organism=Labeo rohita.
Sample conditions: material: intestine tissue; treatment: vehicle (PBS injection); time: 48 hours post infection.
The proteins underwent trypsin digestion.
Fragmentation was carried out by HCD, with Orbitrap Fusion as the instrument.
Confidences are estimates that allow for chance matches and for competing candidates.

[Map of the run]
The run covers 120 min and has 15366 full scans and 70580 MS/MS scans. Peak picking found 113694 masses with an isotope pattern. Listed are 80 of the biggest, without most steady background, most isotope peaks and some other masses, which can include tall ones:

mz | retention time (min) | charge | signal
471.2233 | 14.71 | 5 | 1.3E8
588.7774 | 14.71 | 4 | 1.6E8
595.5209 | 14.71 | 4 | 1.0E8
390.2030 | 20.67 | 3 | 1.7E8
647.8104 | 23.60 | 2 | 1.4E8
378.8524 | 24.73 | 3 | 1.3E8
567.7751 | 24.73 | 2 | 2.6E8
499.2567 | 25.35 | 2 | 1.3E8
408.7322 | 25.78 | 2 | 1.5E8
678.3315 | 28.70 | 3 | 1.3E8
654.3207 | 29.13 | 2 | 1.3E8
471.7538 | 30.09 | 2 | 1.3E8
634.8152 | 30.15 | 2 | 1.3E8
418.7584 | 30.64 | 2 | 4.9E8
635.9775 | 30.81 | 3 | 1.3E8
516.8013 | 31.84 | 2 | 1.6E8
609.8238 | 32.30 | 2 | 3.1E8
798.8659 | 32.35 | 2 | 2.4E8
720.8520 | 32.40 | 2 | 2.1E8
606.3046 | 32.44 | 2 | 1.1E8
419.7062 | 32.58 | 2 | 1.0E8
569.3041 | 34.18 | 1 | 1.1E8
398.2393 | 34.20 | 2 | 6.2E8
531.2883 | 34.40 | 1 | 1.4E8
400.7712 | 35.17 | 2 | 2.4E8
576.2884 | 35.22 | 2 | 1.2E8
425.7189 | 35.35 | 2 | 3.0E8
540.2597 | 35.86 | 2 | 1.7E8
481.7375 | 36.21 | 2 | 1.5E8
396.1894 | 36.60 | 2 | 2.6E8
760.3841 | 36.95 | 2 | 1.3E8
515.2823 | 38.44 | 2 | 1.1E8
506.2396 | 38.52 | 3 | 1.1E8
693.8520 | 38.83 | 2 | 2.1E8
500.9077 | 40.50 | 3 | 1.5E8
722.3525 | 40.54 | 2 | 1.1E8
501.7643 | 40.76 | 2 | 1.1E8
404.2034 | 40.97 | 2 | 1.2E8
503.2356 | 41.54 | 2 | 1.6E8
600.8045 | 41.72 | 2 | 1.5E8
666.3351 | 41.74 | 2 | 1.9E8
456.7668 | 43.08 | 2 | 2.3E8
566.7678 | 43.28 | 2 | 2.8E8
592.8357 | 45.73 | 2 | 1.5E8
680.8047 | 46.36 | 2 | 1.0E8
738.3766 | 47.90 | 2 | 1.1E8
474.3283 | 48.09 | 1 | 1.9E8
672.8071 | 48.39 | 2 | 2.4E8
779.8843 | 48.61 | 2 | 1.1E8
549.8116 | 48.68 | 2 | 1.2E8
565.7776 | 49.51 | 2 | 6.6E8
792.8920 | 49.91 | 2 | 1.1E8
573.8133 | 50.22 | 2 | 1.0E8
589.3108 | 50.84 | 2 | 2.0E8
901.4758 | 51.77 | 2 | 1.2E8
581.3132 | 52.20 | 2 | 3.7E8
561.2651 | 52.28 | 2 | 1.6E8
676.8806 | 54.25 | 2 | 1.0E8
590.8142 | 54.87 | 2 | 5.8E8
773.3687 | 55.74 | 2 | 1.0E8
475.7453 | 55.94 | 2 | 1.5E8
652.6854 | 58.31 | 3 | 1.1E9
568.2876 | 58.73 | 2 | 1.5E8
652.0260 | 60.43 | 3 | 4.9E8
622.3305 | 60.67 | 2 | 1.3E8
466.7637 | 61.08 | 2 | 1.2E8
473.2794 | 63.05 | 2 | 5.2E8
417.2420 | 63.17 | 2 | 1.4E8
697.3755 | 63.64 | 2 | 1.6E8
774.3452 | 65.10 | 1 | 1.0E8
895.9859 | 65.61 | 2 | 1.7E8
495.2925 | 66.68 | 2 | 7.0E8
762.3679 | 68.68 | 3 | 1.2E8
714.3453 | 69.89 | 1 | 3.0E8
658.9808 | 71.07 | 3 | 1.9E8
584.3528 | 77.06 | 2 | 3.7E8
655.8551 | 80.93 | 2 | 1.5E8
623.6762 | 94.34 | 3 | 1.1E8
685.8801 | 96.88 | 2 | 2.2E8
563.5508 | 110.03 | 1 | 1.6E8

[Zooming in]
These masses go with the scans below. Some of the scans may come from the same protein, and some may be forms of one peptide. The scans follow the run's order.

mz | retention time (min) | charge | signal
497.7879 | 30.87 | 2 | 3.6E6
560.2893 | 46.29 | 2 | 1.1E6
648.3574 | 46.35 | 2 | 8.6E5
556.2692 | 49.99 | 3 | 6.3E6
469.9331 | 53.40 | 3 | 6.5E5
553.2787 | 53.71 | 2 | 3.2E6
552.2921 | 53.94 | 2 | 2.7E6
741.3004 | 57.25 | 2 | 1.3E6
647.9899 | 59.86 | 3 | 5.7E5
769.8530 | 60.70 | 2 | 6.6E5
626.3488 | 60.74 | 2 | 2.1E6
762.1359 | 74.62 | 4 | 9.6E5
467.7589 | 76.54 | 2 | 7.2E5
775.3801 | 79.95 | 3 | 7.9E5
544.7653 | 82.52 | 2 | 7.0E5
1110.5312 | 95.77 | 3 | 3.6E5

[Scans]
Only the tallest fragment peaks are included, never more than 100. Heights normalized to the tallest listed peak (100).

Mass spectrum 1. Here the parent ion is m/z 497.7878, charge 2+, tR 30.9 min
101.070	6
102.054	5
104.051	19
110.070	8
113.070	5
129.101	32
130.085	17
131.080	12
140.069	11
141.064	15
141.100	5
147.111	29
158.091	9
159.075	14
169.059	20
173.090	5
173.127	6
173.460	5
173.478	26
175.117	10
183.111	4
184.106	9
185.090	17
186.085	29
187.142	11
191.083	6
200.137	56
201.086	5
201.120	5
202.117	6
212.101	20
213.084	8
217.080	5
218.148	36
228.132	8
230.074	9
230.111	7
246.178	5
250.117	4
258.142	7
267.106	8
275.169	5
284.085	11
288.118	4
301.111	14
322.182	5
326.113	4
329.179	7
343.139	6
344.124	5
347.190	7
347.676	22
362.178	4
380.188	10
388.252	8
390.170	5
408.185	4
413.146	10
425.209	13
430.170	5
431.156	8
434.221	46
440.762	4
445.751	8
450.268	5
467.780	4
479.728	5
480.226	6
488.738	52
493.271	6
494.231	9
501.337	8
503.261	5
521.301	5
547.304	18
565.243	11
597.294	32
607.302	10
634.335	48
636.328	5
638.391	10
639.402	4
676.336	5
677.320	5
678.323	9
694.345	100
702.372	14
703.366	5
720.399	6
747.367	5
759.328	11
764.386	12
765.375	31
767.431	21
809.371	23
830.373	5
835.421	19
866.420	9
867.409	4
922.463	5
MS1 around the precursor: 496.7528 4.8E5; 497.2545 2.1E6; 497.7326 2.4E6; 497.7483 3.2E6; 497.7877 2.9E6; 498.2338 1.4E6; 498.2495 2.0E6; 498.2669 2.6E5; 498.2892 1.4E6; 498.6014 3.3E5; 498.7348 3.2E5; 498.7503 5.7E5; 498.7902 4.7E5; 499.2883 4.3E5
Fragment annotation: 101.070: imm Q | 102.054: imm E | 110.070: imm H | 129.101: y1-H2O+ | 130.085: y1-NH3+ | 147.111: y1+ | 200.137: a2+ | 228.132: b2+ | 258.142: y2-NH3+ | 275.169: y2+ | 329.179: a3+ | 388.252: y3+ | 440.762: y7++ | 494.231: b4+ | 501.337: y4+ | 638.391: y5+ | 703.366: b6-NH3+ | 720.399: b6+ | 767.431: y6+
Putative peptide: NIEHIIQK, probability 0.99
From: Protein ERGIC-53 (H4Q32_019658, A0ABQ8LMD2)
Probably co-isolated: QTMSISEAK, 2+, precursor 497.75. Ions: 218.148: y2+ | 230.111: b2+ | 347.190: y3+ | 434.221: y4+ | 547.304: y5+ | 634.335: y6+ | 765.375: y7+ | 866.420: y8+

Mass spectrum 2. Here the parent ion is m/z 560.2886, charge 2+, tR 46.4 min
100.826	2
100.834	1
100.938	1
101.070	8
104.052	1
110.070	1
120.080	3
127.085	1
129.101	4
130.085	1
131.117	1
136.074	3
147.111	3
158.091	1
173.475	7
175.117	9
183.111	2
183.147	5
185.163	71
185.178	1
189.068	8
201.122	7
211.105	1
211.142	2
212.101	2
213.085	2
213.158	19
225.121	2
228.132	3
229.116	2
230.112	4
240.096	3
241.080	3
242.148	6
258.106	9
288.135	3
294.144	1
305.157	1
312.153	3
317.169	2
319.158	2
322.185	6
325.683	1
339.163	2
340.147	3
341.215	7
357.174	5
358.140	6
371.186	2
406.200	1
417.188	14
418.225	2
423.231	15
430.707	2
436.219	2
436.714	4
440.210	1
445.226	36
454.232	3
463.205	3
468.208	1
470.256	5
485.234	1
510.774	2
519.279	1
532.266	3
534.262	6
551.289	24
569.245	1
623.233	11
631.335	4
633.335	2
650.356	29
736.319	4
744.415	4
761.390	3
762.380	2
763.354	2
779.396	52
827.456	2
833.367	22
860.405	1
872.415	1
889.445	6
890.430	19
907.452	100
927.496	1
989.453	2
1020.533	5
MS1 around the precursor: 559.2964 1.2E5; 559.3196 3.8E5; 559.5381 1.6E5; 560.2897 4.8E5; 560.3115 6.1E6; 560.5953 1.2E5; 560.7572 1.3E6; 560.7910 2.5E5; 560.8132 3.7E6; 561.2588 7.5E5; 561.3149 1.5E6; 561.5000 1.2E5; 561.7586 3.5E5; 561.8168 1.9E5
Fragment annotation: 104.052: imm M | 129.101: y1-H2O+ | 130.085: y1-NH3+ | 147.111: y1+ | 201.122: a2+ | 211.105: b2-H2O+ | 229.116: b2+ | 312.153: b3-CH4SO+ | 319.158: y3+ | 358.140: b3-H2O+ | 418.225: y4+ | 532.266: y5+ | 631.335: y6+ | 744.415: y7+ | 827.456: y8-CH4SO+
Putative peptide: EVM[+15.9949]IVNVGDK, probability 0.90
From: ATP synthase subunit gamma (ROHU_013043, A0A498LI09)
Probably co-isolated: VIQEVQTFR, 2+, precursor 560.31. Ions: 175.117: y1+ | 213.158: b2+ | 322.185: y2+ | 341.215: b3+ | 423.231: y3+ | 470.256: b4+ | 551.289: y4+ | 650.356: y5+ | 779.396: y6+ | 907.452: y7+ | 1020.533: y8+

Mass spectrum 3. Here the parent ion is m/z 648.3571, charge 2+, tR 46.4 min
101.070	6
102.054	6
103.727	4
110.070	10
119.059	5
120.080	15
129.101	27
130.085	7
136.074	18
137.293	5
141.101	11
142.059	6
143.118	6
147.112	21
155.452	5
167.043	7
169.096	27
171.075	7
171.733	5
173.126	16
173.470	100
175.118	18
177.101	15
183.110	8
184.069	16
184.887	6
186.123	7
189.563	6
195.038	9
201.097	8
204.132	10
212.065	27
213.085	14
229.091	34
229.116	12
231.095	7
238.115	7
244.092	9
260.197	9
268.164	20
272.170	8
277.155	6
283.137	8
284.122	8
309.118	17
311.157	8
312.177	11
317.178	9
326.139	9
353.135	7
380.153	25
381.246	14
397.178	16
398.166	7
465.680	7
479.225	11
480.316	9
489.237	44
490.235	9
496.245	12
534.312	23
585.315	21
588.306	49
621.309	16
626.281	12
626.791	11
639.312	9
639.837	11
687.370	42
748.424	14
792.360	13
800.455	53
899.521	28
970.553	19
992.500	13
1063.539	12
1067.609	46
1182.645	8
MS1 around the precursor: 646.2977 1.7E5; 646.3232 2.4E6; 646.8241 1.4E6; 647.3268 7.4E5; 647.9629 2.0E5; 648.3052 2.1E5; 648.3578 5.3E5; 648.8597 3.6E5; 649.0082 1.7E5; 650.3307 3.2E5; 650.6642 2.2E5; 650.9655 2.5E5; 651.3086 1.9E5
Fragment annotation: 129.101: y1-H2O+ | 130.085: y1-NH3+ | 141.101: PA-CO internal | 147.112: y1+ | 169.096: PA internal | 186.123: y2-H2O+ | 201.097: a2+ | 204.132: y2+ | 212.065: b2-NH3+ | 229.091: b2+ | 268.164: PAV internal | 283.137: NPA internal | 309.118: b3-NH3+ | 326.139: b3+ | 380.153: b4-NH3+ | 381.246: PAVL internal | 397.178: b4+ | 479.225: b5-NH3+ | 480.316: PAVLV internal | 489.237: y5+ | 496.245: b5+ | 534.312: y11++ | 588.306: y6+ | 639.837: p-NH3++ | 687.370: y7+ | 800.455: y8+ | 899.521: y9+ | 970.553: y10+ | 1067.609: y11+
Putative peptide: NNPAVLVVGNNGK, probability 0.99
From: Protein ERGIC-53 (H4Q32_019658, A0ABQ8LMD2)

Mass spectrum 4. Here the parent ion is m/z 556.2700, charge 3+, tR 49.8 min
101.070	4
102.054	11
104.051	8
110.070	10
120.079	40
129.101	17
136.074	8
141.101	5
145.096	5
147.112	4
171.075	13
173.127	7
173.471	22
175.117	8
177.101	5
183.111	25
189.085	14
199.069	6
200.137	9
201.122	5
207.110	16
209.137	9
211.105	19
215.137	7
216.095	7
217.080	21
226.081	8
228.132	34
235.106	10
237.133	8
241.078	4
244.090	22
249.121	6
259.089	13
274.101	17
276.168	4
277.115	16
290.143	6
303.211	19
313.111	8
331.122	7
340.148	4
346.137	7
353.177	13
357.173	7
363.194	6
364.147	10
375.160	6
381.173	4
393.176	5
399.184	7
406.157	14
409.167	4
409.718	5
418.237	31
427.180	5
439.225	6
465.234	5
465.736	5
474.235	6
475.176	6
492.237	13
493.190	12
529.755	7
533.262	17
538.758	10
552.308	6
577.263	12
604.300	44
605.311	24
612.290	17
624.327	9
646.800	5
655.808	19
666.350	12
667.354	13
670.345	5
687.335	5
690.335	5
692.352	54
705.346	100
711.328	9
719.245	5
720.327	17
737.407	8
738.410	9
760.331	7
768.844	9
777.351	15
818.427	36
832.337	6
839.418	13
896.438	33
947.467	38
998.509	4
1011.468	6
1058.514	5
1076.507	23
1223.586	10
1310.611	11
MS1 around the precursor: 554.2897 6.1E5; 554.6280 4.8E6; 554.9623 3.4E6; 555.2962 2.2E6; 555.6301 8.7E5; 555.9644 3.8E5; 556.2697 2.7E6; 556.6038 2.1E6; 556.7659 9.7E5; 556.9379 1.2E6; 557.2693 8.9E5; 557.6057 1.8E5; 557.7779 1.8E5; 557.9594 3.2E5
Fragment annotation: 102.054: imm E | 120.079: imm F | 129.101: y1-H2O+ | 147.112: y1+ | 200.137: a2+ | 207.110: SF-CO internal | 211.105: b2-NH3+ | 215.137: IT internal | 216.095: NE-CO internal | 226.081: NE-H2O internal | 228.132: b2+ | 235.106: SF internal | 241.078: EE-H2O internal | 244.090: NE internal | 249.121: FE-CO internal | 259.089: EE internal | 277.115: FE internal | 303.211: y2+ | 313.111: NES-H2O internal | 331.122: NES internal | 340.148: b3-NH3+ | 346.137: ESF-H2O internal | 353.177: y6++ | 357.173: b3+ | 364.147: ESF internal | 406.157: FEE internal | 409.718: y7++ | 418.237: y3+ | 427.180: b4-NH3+ | 465.234: y8-H2O++ | 465.736: y8-H2O++ M+1 | 474.235: y8++ | 493.190: ESFE internal | 529.755: y9-H2O++ | 533.262: y4+ | 538.758: y9++ | 604.300: y5+ | 612.290: y10++ | 646.800: y11-H2O++ | 655.808: y11++ | 687.335: y6-H2O+ | 705.346: y6+ | 711.328: y12-H2O++ | 768.844: y13-NH3++ | 777.351: y13++ | 818.427: y7+ | 947.467: y8+ | 1076.507: y9+ | 1223.586: y10+ | 1310.611: y11+
Putative peptide: LNESFEEITADDRK, probability 0.99
From: Myelin P2 protein (H4Q32_006041, A0ABQ8LRZ6)
Probably co-isolated: TDGFSLETSR, 2+, precursor 556.77. Ions: 175.117: y1+ | 217.080: b2+ | 274.101: b3+ | 363.194: y3+ | 492.237: y4+ | 692.352: y6+ | 839.418: y7+ | 896.438: y8+ | 1011.468: y9+

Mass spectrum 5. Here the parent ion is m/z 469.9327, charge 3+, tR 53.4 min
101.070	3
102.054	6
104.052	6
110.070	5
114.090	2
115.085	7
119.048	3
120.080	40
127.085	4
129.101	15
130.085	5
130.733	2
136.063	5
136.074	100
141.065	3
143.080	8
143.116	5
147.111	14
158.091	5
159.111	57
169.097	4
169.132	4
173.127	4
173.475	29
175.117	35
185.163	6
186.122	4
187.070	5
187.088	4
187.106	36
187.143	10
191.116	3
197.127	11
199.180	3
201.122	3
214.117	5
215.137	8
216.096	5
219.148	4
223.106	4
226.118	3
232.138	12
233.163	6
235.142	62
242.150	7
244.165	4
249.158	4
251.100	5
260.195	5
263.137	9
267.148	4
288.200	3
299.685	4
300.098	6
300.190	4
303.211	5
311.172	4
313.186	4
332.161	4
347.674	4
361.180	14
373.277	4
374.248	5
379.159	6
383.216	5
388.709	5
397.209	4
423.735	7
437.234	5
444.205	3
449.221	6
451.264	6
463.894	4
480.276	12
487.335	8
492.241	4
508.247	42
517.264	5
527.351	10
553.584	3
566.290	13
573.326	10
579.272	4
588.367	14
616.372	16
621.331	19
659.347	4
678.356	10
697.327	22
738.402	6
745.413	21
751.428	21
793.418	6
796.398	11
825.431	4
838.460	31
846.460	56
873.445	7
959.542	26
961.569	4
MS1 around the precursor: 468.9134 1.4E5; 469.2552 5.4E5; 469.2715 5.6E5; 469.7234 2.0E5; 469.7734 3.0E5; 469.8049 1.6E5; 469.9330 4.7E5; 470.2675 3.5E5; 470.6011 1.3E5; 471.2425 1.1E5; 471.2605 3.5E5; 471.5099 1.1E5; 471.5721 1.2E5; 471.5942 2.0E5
Fragment annotation: 102.054: imm E | 136.074: imm Y | 158.091: y1-NH3+ | 175.117: y1+ | 235.142: a2+ | 263.137: b2+ | 299.685: y5-H2O++ | 300.190: SVI internal | 303.211: y2+ | 332.161: b3-H2O+ | 374.248: y3+ | 423.735: y7++ | 480.276: y8++ | 487.335: y4+ | 573.326: y10++ | 616.372: y5+ | 745.413: y6+ | 846.460: y7+ | 959.542: y8+
Putative peptide: YVSVITEEIAKR, probability 0.99
From: Protein ERGIC-53 (H4Q32_019658, A0ABQ8LMD2)

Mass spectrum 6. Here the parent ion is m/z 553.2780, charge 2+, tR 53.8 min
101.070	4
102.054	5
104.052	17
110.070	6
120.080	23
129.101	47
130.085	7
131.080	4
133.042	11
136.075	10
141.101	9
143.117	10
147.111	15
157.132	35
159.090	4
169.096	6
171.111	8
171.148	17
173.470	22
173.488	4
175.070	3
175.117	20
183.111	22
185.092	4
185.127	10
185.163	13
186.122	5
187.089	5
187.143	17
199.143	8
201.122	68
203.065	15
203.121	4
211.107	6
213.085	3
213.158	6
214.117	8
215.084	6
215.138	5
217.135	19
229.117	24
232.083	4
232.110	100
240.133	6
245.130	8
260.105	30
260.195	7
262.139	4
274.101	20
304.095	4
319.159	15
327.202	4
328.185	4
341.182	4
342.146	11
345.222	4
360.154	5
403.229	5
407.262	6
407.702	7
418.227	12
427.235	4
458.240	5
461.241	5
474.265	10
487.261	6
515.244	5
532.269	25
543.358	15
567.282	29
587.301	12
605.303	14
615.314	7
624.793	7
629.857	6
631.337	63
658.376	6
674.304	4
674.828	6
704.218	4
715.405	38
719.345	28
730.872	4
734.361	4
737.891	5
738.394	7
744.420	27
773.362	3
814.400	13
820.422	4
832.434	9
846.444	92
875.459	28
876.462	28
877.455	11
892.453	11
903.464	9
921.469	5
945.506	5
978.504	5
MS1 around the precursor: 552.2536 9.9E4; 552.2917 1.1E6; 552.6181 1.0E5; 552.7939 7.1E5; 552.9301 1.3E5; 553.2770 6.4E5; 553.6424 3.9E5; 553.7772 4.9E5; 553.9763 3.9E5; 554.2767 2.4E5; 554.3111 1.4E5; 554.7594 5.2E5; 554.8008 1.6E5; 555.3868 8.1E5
Fragment annotation: 104.052: imm M | 133.042: a1+ | 175.117: y1+ | 232.110: a2+ | 260.105: b2+ | 304.095: MGD internal | 345.222: y3+ | 543.358: y5+ | 715.405: y7+ | 846.444: y8+ | 945.506: y9+
Putative peptide: C[+57.0215]VMGDVVAVR, probability 0.99
From: Myelin P2 protein (H4Q32_006041, A0ABQ8LRZ6)
Probably co-isolated: EVMIVNVGDK, 2+, precursor 552.29. Ions: 147.111: y1+ | 229.117: b2+ | 262.139: y2+ | 319.159: y3+ | 360.154: b3+ | 418.227: y4+ | 532.269: y5+ | 631.337: y6+ | 744.420: y7+ | 875.459: y8+

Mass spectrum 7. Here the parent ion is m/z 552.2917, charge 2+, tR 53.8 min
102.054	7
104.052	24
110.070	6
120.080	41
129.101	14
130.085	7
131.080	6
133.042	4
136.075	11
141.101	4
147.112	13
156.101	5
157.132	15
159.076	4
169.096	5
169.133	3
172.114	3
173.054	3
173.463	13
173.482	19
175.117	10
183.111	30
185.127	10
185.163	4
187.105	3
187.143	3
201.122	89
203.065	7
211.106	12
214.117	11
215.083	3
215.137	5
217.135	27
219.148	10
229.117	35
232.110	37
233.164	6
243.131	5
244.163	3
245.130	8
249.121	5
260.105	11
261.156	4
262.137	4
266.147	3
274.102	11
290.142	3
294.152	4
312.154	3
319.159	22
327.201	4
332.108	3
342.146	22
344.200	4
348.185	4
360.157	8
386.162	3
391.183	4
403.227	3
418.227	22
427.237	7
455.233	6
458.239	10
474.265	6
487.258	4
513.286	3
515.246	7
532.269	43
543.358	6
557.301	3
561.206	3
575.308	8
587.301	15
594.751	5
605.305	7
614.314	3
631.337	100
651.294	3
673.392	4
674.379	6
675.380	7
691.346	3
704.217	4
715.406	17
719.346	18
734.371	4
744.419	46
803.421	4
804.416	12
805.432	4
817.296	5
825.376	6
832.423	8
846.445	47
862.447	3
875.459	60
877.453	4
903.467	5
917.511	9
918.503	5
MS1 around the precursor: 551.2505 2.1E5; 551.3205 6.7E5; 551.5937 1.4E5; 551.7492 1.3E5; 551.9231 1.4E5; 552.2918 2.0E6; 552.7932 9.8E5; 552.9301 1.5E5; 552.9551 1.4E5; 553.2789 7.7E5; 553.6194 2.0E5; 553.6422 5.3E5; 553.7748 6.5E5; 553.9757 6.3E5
Against scan 2, the neutral mass is about 15.99 Da lighter. Recurring here: that scan's b2+, y1+, y3+, y4+, y5+, y6+ and y7+.
Fragment annotation: 102.054: a1+ | 104.052: imm M | 129.101: y1-H2O+ | 130.085: y1-NH3+ | 147.112: y1+ | 173.054: GD internal | 201.122: a2+ | 211.106: b2-H2O+ | 214.117: VN internal | 217.135: MI-CO internal | 229.117: b2+ | 245.130: MI internal | 262.137: y2+ | 319.159: y3+ | 327.201: IVN internal | 342.146: b3-H2O+ | 344.200: VMI internal | 360.157: b3+ | 386.162: NVGD internal | 418.227: y4+ | 455.233: b4-H2O+ | 458.239: MIVN internal | 515.246: y5-NH3+ | 532.269: y5+ | 614.314: y6-NH3+ | 631.337: y6+ | 744.419: y7+ | 875.459: y8+
Putative peptide: EVMIVNVGDK, probability 0.99
From: ATP synthase subunit gamma (ROHU_013043, A0A498LI09)
Probably co-isolated: ALLEVVQSGGK, 2+, precursor 550.82. Ions: 185.127: b2+ | 261.156: y3+ | 348.185: y4+ | 575.308: y6+ | 674.379: y7+ | 803.421: y8+

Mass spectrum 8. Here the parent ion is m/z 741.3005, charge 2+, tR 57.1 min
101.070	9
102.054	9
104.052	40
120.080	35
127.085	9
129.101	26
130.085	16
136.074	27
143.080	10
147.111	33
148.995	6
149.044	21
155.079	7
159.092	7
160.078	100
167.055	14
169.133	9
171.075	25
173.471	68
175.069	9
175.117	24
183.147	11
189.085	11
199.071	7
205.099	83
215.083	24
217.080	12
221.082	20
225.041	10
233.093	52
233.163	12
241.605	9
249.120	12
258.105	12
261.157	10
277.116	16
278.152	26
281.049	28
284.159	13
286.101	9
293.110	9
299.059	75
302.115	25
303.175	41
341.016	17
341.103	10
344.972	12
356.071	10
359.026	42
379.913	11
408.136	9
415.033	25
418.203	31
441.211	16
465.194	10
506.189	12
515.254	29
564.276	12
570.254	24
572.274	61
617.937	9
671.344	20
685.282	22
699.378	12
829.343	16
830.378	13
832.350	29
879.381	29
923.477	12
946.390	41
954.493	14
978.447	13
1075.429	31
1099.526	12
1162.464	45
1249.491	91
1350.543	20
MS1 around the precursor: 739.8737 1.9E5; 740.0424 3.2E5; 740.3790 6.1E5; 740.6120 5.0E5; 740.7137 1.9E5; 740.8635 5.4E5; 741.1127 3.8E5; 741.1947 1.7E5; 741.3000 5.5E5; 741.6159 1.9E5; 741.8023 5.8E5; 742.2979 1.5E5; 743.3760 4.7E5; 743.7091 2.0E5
Fragment annotation: 102.054: imm E | 104.052: imm M | 120.080: imm F | 129.101: y1-H2O+ | 130.085: y1-NH3+ | 136.074: imm Y | 147.111: y1+ | 205.099: a2+ | 215.083: b2-H2O+ | 233.093: b2+ | 278.152: y2+ | 302.115: b3-H2O+ | 408.136: DEY internal | 441.211: y3+ | 570.254: y4+ | 685.282: y5+ | 832.350: y6+ | 946.390: y7+ | 1075.429: y8+ | 1162.464: y9+ | 1249.491: y10+ | 1350.543: y11+
Putative peptide: MTSSENFDEYMK, probability 0.99
From: Myelin P2 protein (H4Q32_006041, A0ABQ8LRZ6)

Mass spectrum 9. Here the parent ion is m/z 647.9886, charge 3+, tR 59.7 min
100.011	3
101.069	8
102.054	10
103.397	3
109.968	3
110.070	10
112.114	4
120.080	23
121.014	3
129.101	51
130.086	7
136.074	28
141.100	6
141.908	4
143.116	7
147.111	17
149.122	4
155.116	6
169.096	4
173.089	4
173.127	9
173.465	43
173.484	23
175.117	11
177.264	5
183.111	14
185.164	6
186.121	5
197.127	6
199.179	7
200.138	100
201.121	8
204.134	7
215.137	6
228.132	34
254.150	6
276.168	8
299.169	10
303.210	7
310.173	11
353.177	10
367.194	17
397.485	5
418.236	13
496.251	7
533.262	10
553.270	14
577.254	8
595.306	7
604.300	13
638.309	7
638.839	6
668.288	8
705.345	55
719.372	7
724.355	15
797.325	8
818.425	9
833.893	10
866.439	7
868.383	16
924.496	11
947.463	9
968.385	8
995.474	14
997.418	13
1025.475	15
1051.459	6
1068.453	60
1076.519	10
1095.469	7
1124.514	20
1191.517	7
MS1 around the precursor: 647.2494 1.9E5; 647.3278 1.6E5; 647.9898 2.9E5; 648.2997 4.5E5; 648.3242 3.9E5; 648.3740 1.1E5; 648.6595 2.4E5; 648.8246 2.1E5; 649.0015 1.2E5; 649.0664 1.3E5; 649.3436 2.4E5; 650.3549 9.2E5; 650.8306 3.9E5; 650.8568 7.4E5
Compared with scan 4, this peptide measures about 275.16 Da heavier. Shared peaks include scan 4's y3+, y4+, y5+, y6+, y6++, y7+, y8+ and y9+.
Fragment annotation: 102.054: imm E | 120.080: imm F | 129.101: y1-H2O+ | 130.086: y1-NH3+ | 147.111: y1+ | 186.121: b3-H2O++ | 276.168: b2+ | 303.210: y2+ | 353.177: y6++ | 418.236: y3+ | 533.262: y4+ | 604.300: y5+ | 705.345: y6+ | 719.372: b6+ | 818.425: y7+ | 833.893: y14++ | 866.439: b7+ | 947.463: y8+ | 995.474: b8+ | 1076.519: y9+ | 1124.514: b9+
Putative peptide: FKLNESFEEITADDRK, probability 0.99
From: Myelin P2 protein (H4Q32_006041, A0ABQ8LRZ6)

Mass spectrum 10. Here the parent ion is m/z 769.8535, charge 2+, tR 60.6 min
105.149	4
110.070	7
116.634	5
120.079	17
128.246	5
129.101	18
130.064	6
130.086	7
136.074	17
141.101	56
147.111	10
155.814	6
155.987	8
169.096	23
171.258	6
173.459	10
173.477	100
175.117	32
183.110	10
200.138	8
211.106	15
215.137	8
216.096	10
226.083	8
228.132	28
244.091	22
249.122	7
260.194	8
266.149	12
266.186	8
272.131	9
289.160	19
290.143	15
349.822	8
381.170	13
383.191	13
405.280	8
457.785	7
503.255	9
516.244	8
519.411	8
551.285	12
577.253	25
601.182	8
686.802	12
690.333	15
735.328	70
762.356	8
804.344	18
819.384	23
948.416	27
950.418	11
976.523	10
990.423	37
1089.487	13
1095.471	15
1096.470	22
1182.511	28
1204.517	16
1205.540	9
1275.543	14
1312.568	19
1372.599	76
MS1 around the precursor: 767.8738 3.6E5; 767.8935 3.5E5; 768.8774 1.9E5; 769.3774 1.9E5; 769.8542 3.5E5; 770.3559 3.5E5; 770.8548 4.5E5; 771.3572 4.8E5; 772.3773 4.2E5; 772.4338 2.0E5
Relative to scan 4, the neutral mass is about 128.10 Da lighter. Recurring here: that scan's b2+. Shifted by that mass: that scan's y2+ to 175.117 (y1+ here), y3+ to 290.143 (y2+ here), y6+ to 577.253 (y5+ here), y7+ to 690.333 (y6+ here), y8+ to 819.384 (y7+ here).
Fragment annotation: 120.079: imm F | 175.117: y1+ | 200.138: a2+ | 211.106: b2-NH3+ | 228.132: b2+ | 272.131: y2-H2O+ | 290.143: y2+ | 577.253: y5+ | 690.333: y6+ | 819.384: y7+ | 948.416: y8+ | 1095.471: y9+ | 1182.511: y10+
Putative peptide: LNESFEEITADDR, probability 0.99
From: Myelin P2 protein (H4Q32_006041, A0ABQ8LRZ6)

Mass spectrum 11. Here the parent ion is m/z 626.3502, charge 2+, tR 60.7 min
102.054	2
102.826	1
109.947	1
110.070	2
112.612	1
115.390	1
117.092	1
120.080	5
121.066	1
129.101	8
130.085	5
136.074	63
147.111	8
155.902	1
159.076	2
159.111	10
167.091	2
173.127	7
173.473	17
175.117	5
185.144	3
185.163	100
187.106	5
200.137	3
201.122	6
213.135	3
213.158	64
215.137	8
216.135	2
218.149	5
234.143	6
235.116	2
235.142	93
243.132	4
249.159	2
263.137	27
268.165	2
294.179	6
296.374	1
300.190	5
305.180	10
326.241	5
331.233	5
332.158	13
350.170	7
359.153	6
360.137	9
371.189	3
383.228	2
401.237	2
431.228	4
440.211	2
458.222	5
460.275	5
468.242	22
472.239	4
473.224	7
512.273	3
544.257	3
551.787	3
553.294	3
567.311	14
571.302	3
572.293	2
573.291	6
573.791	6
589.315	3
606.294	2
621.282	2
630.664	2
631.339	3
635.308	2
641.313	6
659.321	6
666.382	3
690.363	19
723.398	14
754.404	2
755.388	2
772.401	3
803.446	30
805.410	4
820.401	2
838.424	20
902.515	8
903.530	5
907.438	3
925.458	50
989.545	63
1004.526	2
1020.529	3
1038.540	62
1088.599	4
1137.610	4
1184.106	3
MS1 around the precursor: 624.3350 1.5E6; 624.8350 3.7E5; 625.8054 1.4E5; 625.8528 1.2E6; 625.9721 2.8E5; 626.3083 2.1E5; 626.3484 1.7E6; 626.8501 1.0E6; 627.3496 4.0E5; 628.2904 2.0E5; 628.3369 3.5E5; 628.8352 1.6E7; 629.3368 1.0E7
Relative to scan 5, this peptide measures about 156.09 Da lighter. Shared peaks include scan 5's b2+. Moved by the same mass: scan 5's y5+ to 460.275 (y4+ here), y6+ to 589.315 (y5+ here), y7+ to 690.363 (y6+ here), y8+ to 803.446 (y7+ here).
Fragment annotation: 102.054: imm E | 129.101: y1-H2O+ | 130.085: y1-NH3+ | 136.074: imm Y | 147.111: y1+ | 200.137: y2-H2O+ | 201.122: y2-NH3+ | 218.149: y2+ | 235.142: a2+ | 263.137: b2+ | 300.190: SVI internal | 331.233: y3+ | 332.158: b3-H2O+ | 350.170: b3+ | 360.137: TEE internal | 401.237: SVIT internal | 431.228: b4-H2O+ | 460.275: y4+ | 473.224: ITEE internal | 571.302: y5-H2O+ | 572.293: y5-NH3+ | 589.315: y5+ | 690.363: y6+ | 803.446: y7+ | 902.515: y8+ | 989.545: y9+
Putative peptide: YVSVITEEIAK, probability 0.90
From: Protein ERGIC-53 (H4Q32_019658, A0ABQ8LMD2)
Probably co-isolated: LVLSDGVVYASK, 2+, precursor 625.85. Ions: 213.158: b2+ | 234.143: y2+ | 305.180: y3+ | 326.241: b3+ | 468.242: y4+ | 567.311: y5+ | 666.382: y6+ | 723.398: y7+ | 838.424: y8+ | 925.458: y9+ | 1038.540: y10+ | 1137.610: y11+

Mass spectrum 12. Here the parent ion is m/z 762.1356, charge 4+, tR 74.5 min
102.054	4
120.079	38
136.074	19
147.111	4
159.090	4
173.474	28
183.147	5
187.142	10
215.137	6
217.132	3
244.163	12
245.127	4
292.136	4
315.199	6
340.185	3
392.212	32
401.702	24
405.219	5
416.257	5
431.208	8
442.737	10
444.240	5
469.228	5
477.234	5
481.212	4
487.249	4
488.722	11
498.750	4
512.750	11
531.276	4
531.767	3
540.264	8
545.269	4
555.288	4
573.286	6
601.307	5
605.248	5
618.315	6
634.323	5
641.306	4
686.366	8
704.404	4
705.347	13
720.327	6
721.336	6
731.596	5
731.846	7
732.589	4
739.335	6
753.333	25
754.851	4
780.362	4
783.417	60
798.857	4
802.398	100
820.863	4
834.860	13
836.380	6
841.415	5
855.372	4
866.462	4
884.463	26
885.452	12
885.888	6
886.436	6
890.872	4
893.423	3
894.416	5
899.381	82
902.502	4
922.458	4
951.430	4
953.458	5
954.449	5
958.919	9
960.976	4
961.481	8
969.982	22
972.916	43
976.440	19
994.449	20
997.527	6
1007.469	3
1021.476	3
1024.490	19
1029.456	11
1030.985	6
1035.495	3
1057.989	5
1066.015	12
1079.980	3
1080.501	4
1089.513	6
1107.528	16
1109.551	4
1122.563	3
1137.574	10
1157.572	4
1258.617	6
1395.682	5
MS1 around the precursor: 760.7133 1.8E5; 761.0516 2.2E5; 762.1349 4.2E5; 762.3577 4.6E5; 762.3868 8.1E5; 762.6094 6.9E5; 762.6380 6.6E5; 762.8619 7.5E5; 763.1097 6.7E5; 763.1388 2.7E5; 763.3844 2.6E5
Fragment annotation: 120.079: imm F | 159.090: imm W | 292.136: b3+ | 401.702: y7++ | 405.219: b4+ | 416.257: y3+ | 488.722: b10-H2O++ | 531.276: y4+ | 545.269: b11-H2O++ | 618.315: y5+ | 634.323: b6+ | 705.347: y6+ | 802.398: y7+ | 836.380: b8+ | 960.976: y17-H2O++ | 961.481: y17-NH3++ | 969.982: y17++ | 976.440: b10-H2O+ | 994.449: b10+ | 1021.476: b19-H2O++ | 1066.015: b20++ | 1089.513: b11-H2O+ | 1107.528: b11+ | 1122.563: b21++ | 1157.572: y11+ | 1258.617: y12+ | 1395.682: y13+
Putative peptide: GPHLTQSDGTIPFWIHTGNAIPSSDQIR, probability 0.99
From: Protein ERGIC-53 (H4Q32_019658, A0ABQ8LMD2)

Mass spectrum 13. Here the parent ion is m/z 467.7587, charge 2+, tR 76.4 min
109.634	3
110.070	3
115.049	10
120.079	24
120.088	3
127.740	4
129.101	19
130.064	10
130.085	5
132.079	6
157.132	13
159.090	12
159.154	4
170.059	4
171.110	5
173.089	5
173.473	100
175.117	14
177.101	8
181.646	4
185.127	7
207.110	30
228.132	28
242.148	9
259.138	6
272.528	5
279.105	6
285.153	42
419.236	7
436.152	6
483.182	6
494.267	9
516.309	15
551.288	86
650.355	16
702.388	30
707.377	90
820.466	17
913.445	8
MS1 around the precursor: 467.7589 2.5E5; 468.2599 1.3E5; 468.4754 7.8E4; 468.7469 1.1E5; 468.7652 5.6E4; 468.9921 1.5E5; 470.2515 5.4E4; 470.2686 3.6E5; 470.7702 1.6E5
Fragment annotation: 115.049: b1+ | 120.079: imm F | 171.110: LG internal | 173.089: AT internal | 175.117: y1+ | 228.132: b2+ | 259.138: y2-NH3+ | 285.153: b3+ | 494.267: y4+ | 551.288: y5+ | 650.355: y6+ | 707.377: y7+ | 820.466: y8+
Putative peptide: [+43.0058]-ALGVGFATR, probability 0.90
From: Myelin P2 protein (H4Q32_006041, A0ABQ8LRZ6)

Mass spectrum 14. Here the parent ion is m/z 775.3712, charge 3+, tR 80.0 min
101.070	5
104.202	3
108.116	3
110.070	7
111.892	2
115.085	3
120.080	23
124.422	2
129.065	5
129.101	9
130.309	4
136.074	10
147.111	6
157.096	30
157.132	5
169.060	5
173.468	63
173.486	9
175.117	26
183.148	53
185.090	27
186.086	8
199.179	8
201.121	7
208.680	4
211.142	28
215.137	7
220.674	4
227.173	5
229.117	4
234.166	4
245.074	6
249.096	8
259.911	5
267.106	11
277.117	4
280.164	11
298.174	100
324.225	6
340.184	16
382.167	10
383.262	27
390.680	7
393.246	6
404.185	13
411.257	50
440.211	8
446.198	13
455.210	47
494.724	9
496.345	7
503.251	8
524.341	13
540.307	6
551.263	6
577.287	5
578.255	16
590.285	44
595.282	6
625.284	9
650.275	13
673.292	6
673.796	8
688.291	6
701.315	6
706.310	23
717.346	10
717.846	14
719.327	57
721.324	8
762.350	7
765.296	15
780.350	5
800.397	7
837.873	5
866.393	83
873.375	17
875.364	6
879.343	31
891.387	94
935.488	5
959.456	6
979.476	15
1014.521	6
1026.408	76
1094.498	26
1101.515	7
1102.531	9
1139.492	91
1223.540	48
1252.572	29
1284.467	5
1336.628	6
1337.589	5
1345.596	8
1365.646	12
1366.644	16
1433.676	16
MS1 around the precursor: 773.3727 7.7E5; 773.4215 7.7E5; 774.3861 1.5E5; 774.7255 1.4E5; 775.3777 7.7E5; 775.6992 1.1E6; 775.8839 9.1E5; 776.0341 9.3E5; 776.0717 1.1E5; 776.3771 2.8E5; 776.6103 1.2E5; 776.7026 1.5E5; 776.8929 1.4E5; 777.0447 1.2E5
Fragment annotation: 101.070: imm Q | 110.070: imm H | 120.080: imm F | 175.117: y1+ | 249.096: b2-H2O+ | 267.106: b2+ | 340.184: PIE internal | 382.167: b7++ | 404.185: y3+ | 440.211: PDVQ internal | 446.198: b8++ | 455.210: PIED internal | 494.724: b9++ | 503.251: y4+ | 551.263: b10++ | 578.255: b5+ | 590.285: y5+ | 625.284: PDVQGQ internal | 673.292: b12++ | 673.796: b12++ M+1 | 688.291: b6-H2O+ | 701.315: y6-H2O+ | 706.310: b6+ | 717.346: y12++ | 717.846: y12++ M+1 | 719.327: y6+ | 721.324: b13-NH3++ | 866.393: y7+ | 873.375: b8-H2O+ | 891.387: b8+ | 979.476: y8+ | 1094.498: y9+ | 1101.515: b10+ | 1223.540: y10+ | 1336.628: y11+ | 1345.596: b12+ | 1433.676: y12+
Putative peptide: EHPDVQGQPIEDLFESVNDR, probability 0.90
From: Protein ERGIC-53 (H4Q32_019658, A0ABQ8LMD2)

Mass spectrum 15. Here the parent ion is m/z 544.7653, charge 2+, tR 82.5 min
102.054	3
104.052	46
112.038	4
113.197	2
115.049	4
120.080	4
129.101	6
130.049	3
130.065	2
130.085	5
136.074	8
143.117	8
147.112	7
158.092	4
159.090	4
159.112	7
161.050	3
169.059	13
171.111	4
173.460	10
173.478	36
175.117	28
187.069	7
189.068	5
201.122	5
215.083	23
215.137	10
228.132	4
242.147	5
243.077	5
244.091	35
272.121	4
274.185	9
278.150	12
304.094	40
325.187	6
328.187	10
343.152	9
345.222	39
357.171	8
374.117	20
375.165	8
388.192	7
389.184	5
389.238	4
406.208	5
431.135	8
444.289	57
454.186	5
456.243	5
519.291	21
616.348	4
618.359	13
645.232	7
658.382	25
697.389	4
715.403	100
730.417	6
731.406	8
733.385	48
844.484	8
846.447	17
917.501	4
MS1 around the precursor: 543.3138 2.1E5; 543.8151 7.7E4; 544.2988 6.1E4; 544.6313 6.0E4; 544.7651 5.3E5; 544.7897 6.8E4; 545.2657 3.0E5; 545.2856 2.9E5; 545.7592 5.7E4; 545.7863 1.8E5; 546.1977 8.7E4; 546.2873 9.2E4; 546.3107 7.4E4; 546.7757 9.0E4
Compared with scan 6, this peptide measures about 17.03 Da lighter. The peaks in common include that scan's y1+, y3+, y7+ and y8+. Moved by the same mass: that scan's b2+ to 243.077.
Fragment annotation: 104.052: imm M | 143.117: VA-CO internal | 158.092: y1-NH3+ | 171.111: VA internal | 175.117: y1+ | 189.068: MG internal | 215.083: a2+ | 243.077: b2+ | 272.121: GDV internal | 274.185: y2+ | 304.094: MGD internal | 345.222: y3+ | 374.117: b3+ | 431.135: b4+ | 444.289: y4+ | 645.232: b6+ | 658.382: y6+ | 697.389: y7-H2O+ | 715.403: y7+ | 846.447: y8+
Putative peptide: C[+39.9949]VMGDVVAVR, probability 0.75; else none of these, probability 0.25
From: Myelin P2 protein (H4Q32_006041, A0ABQ8LRZ6), if the peptide is right

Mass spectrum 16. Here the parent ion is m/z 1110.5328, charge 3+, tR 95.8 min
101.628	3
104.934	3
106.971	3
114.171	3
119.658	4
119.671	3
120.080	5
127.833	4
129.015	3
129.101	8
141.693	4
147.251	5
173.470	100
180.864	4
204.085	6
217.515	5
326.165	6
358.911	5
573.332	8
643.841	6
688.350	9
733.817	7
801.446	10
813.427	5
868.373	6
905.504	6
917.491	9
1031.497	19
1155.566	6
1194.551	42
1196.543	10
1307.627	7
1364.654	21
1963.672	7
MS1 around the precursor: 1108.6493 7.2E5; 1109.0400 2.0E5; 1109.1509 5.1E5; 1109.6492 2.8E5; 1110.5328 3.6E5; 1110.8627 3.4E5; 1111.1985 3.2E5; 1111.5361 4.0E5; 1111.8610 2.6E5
Fragment annotation: 120.080: imm F | 573.332: y5+ | 688.350: y6+ | 801.446: y7+ | 813.427: b7-H2O+ | 1031.497: y9+ | 1194.551: y10+ | 1307.627: y11+ | 1364.654: y12+
Putative peptide: TDEKPLFSIDTVASSENMGIYDDIDADVLR, probability 0.60; else none of these, probability 0.40
From: ATP synthase subunit gamma (ROHU_013043, A0A498LI09), if the peptide is right

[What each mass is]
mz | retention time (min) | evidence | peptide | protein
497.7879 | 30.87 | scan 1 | NIEHIIQK | Protein ERGIC-53 (A0ABQ8LMD2)
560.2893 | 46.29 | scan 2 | EVM[+15.9949]IVNVGDK | ATP synthase subunit gamma (A0A498LI09)
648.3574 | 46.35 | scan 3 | NNPAVLVVGNNGK | Protein ERGIC-53 (A0ABQ8LMD2)
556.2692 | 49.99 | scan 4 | LNESFEEITADDRK | Myelin P2 protein (A0ABQ8LRZ6)
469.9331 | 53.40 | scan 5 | YVSVITEEIAKR | Protein ERGIC-53 (A0ABQ8LMD2)
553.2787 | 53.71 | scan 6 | C[+57.0215]VMGDVVAVR | Myelin P2 protein (A0ABQ8LRZ6)
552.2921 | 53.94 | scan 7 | EVMIVNVGDK | ATP synthase subunit gamma (A0A498LI09)
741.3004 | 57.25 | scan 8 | MTSSENFDEYMK | Myelin P2 protein (A0ABQ8LRZ6)
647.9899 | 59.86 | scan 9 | FKLNESFEEITADDRK | Myelin P2 protein (A0ABQ8LRZ6)
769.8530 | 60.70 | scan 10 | LNESFEEITADDR | Myelin P2 protein (A0ABQ8LRZ6)
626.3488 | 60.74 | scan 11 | YVSVITEEIAK | Protein ERGIC-53 (A0ABQ8LMD2)
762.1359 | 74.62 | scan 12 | GPHLTQSDGTIPFWIHTGNAIPSSDQIR | Protein ERGIC-53 (A0ABQ8LMD2)
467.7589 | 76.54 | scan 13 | [+43.0058]-ALGVGFATR | Myelin P2 protein (A0ABQ8LRZ6)
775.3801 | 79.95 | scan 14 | EHPDVQGQPIEDLFESVNDR | Protein ERGIC-53 (A0ABQ8LMD2)
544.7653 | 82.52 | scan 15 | C[+39.9949]VMGDVVAVR (uncertain) | Myelin P2 protein (A0ABQ8LRZ6), if the peptide is right
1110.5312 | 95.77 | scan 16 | TDEKPLFSIDTVASSENMGIYDDIDADVLR (uncertain) | ATP synthase subunit gamma (A0A498LI09), if the peptide is right

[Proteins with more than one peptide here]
- Scans 1, 3, 5, 11, 12 and 14: 6 peptides of Protein ERGIC-53 (H4Q32_019658, A0ABQ8LMD2). These scans cover residues 74-101, 181-193, 318-337, 370-381 and 457-464 of its 518 residues.
- Scans 4, 6, 8, 9, 10 and 13: 6 peptides of Myelin P2 protein (H4Q32_006041, A0ABQ8LRZ6). These scans cover residues 11-31, 66-81 and 119-128 of its 134 residues. Scan 15 may belong here too.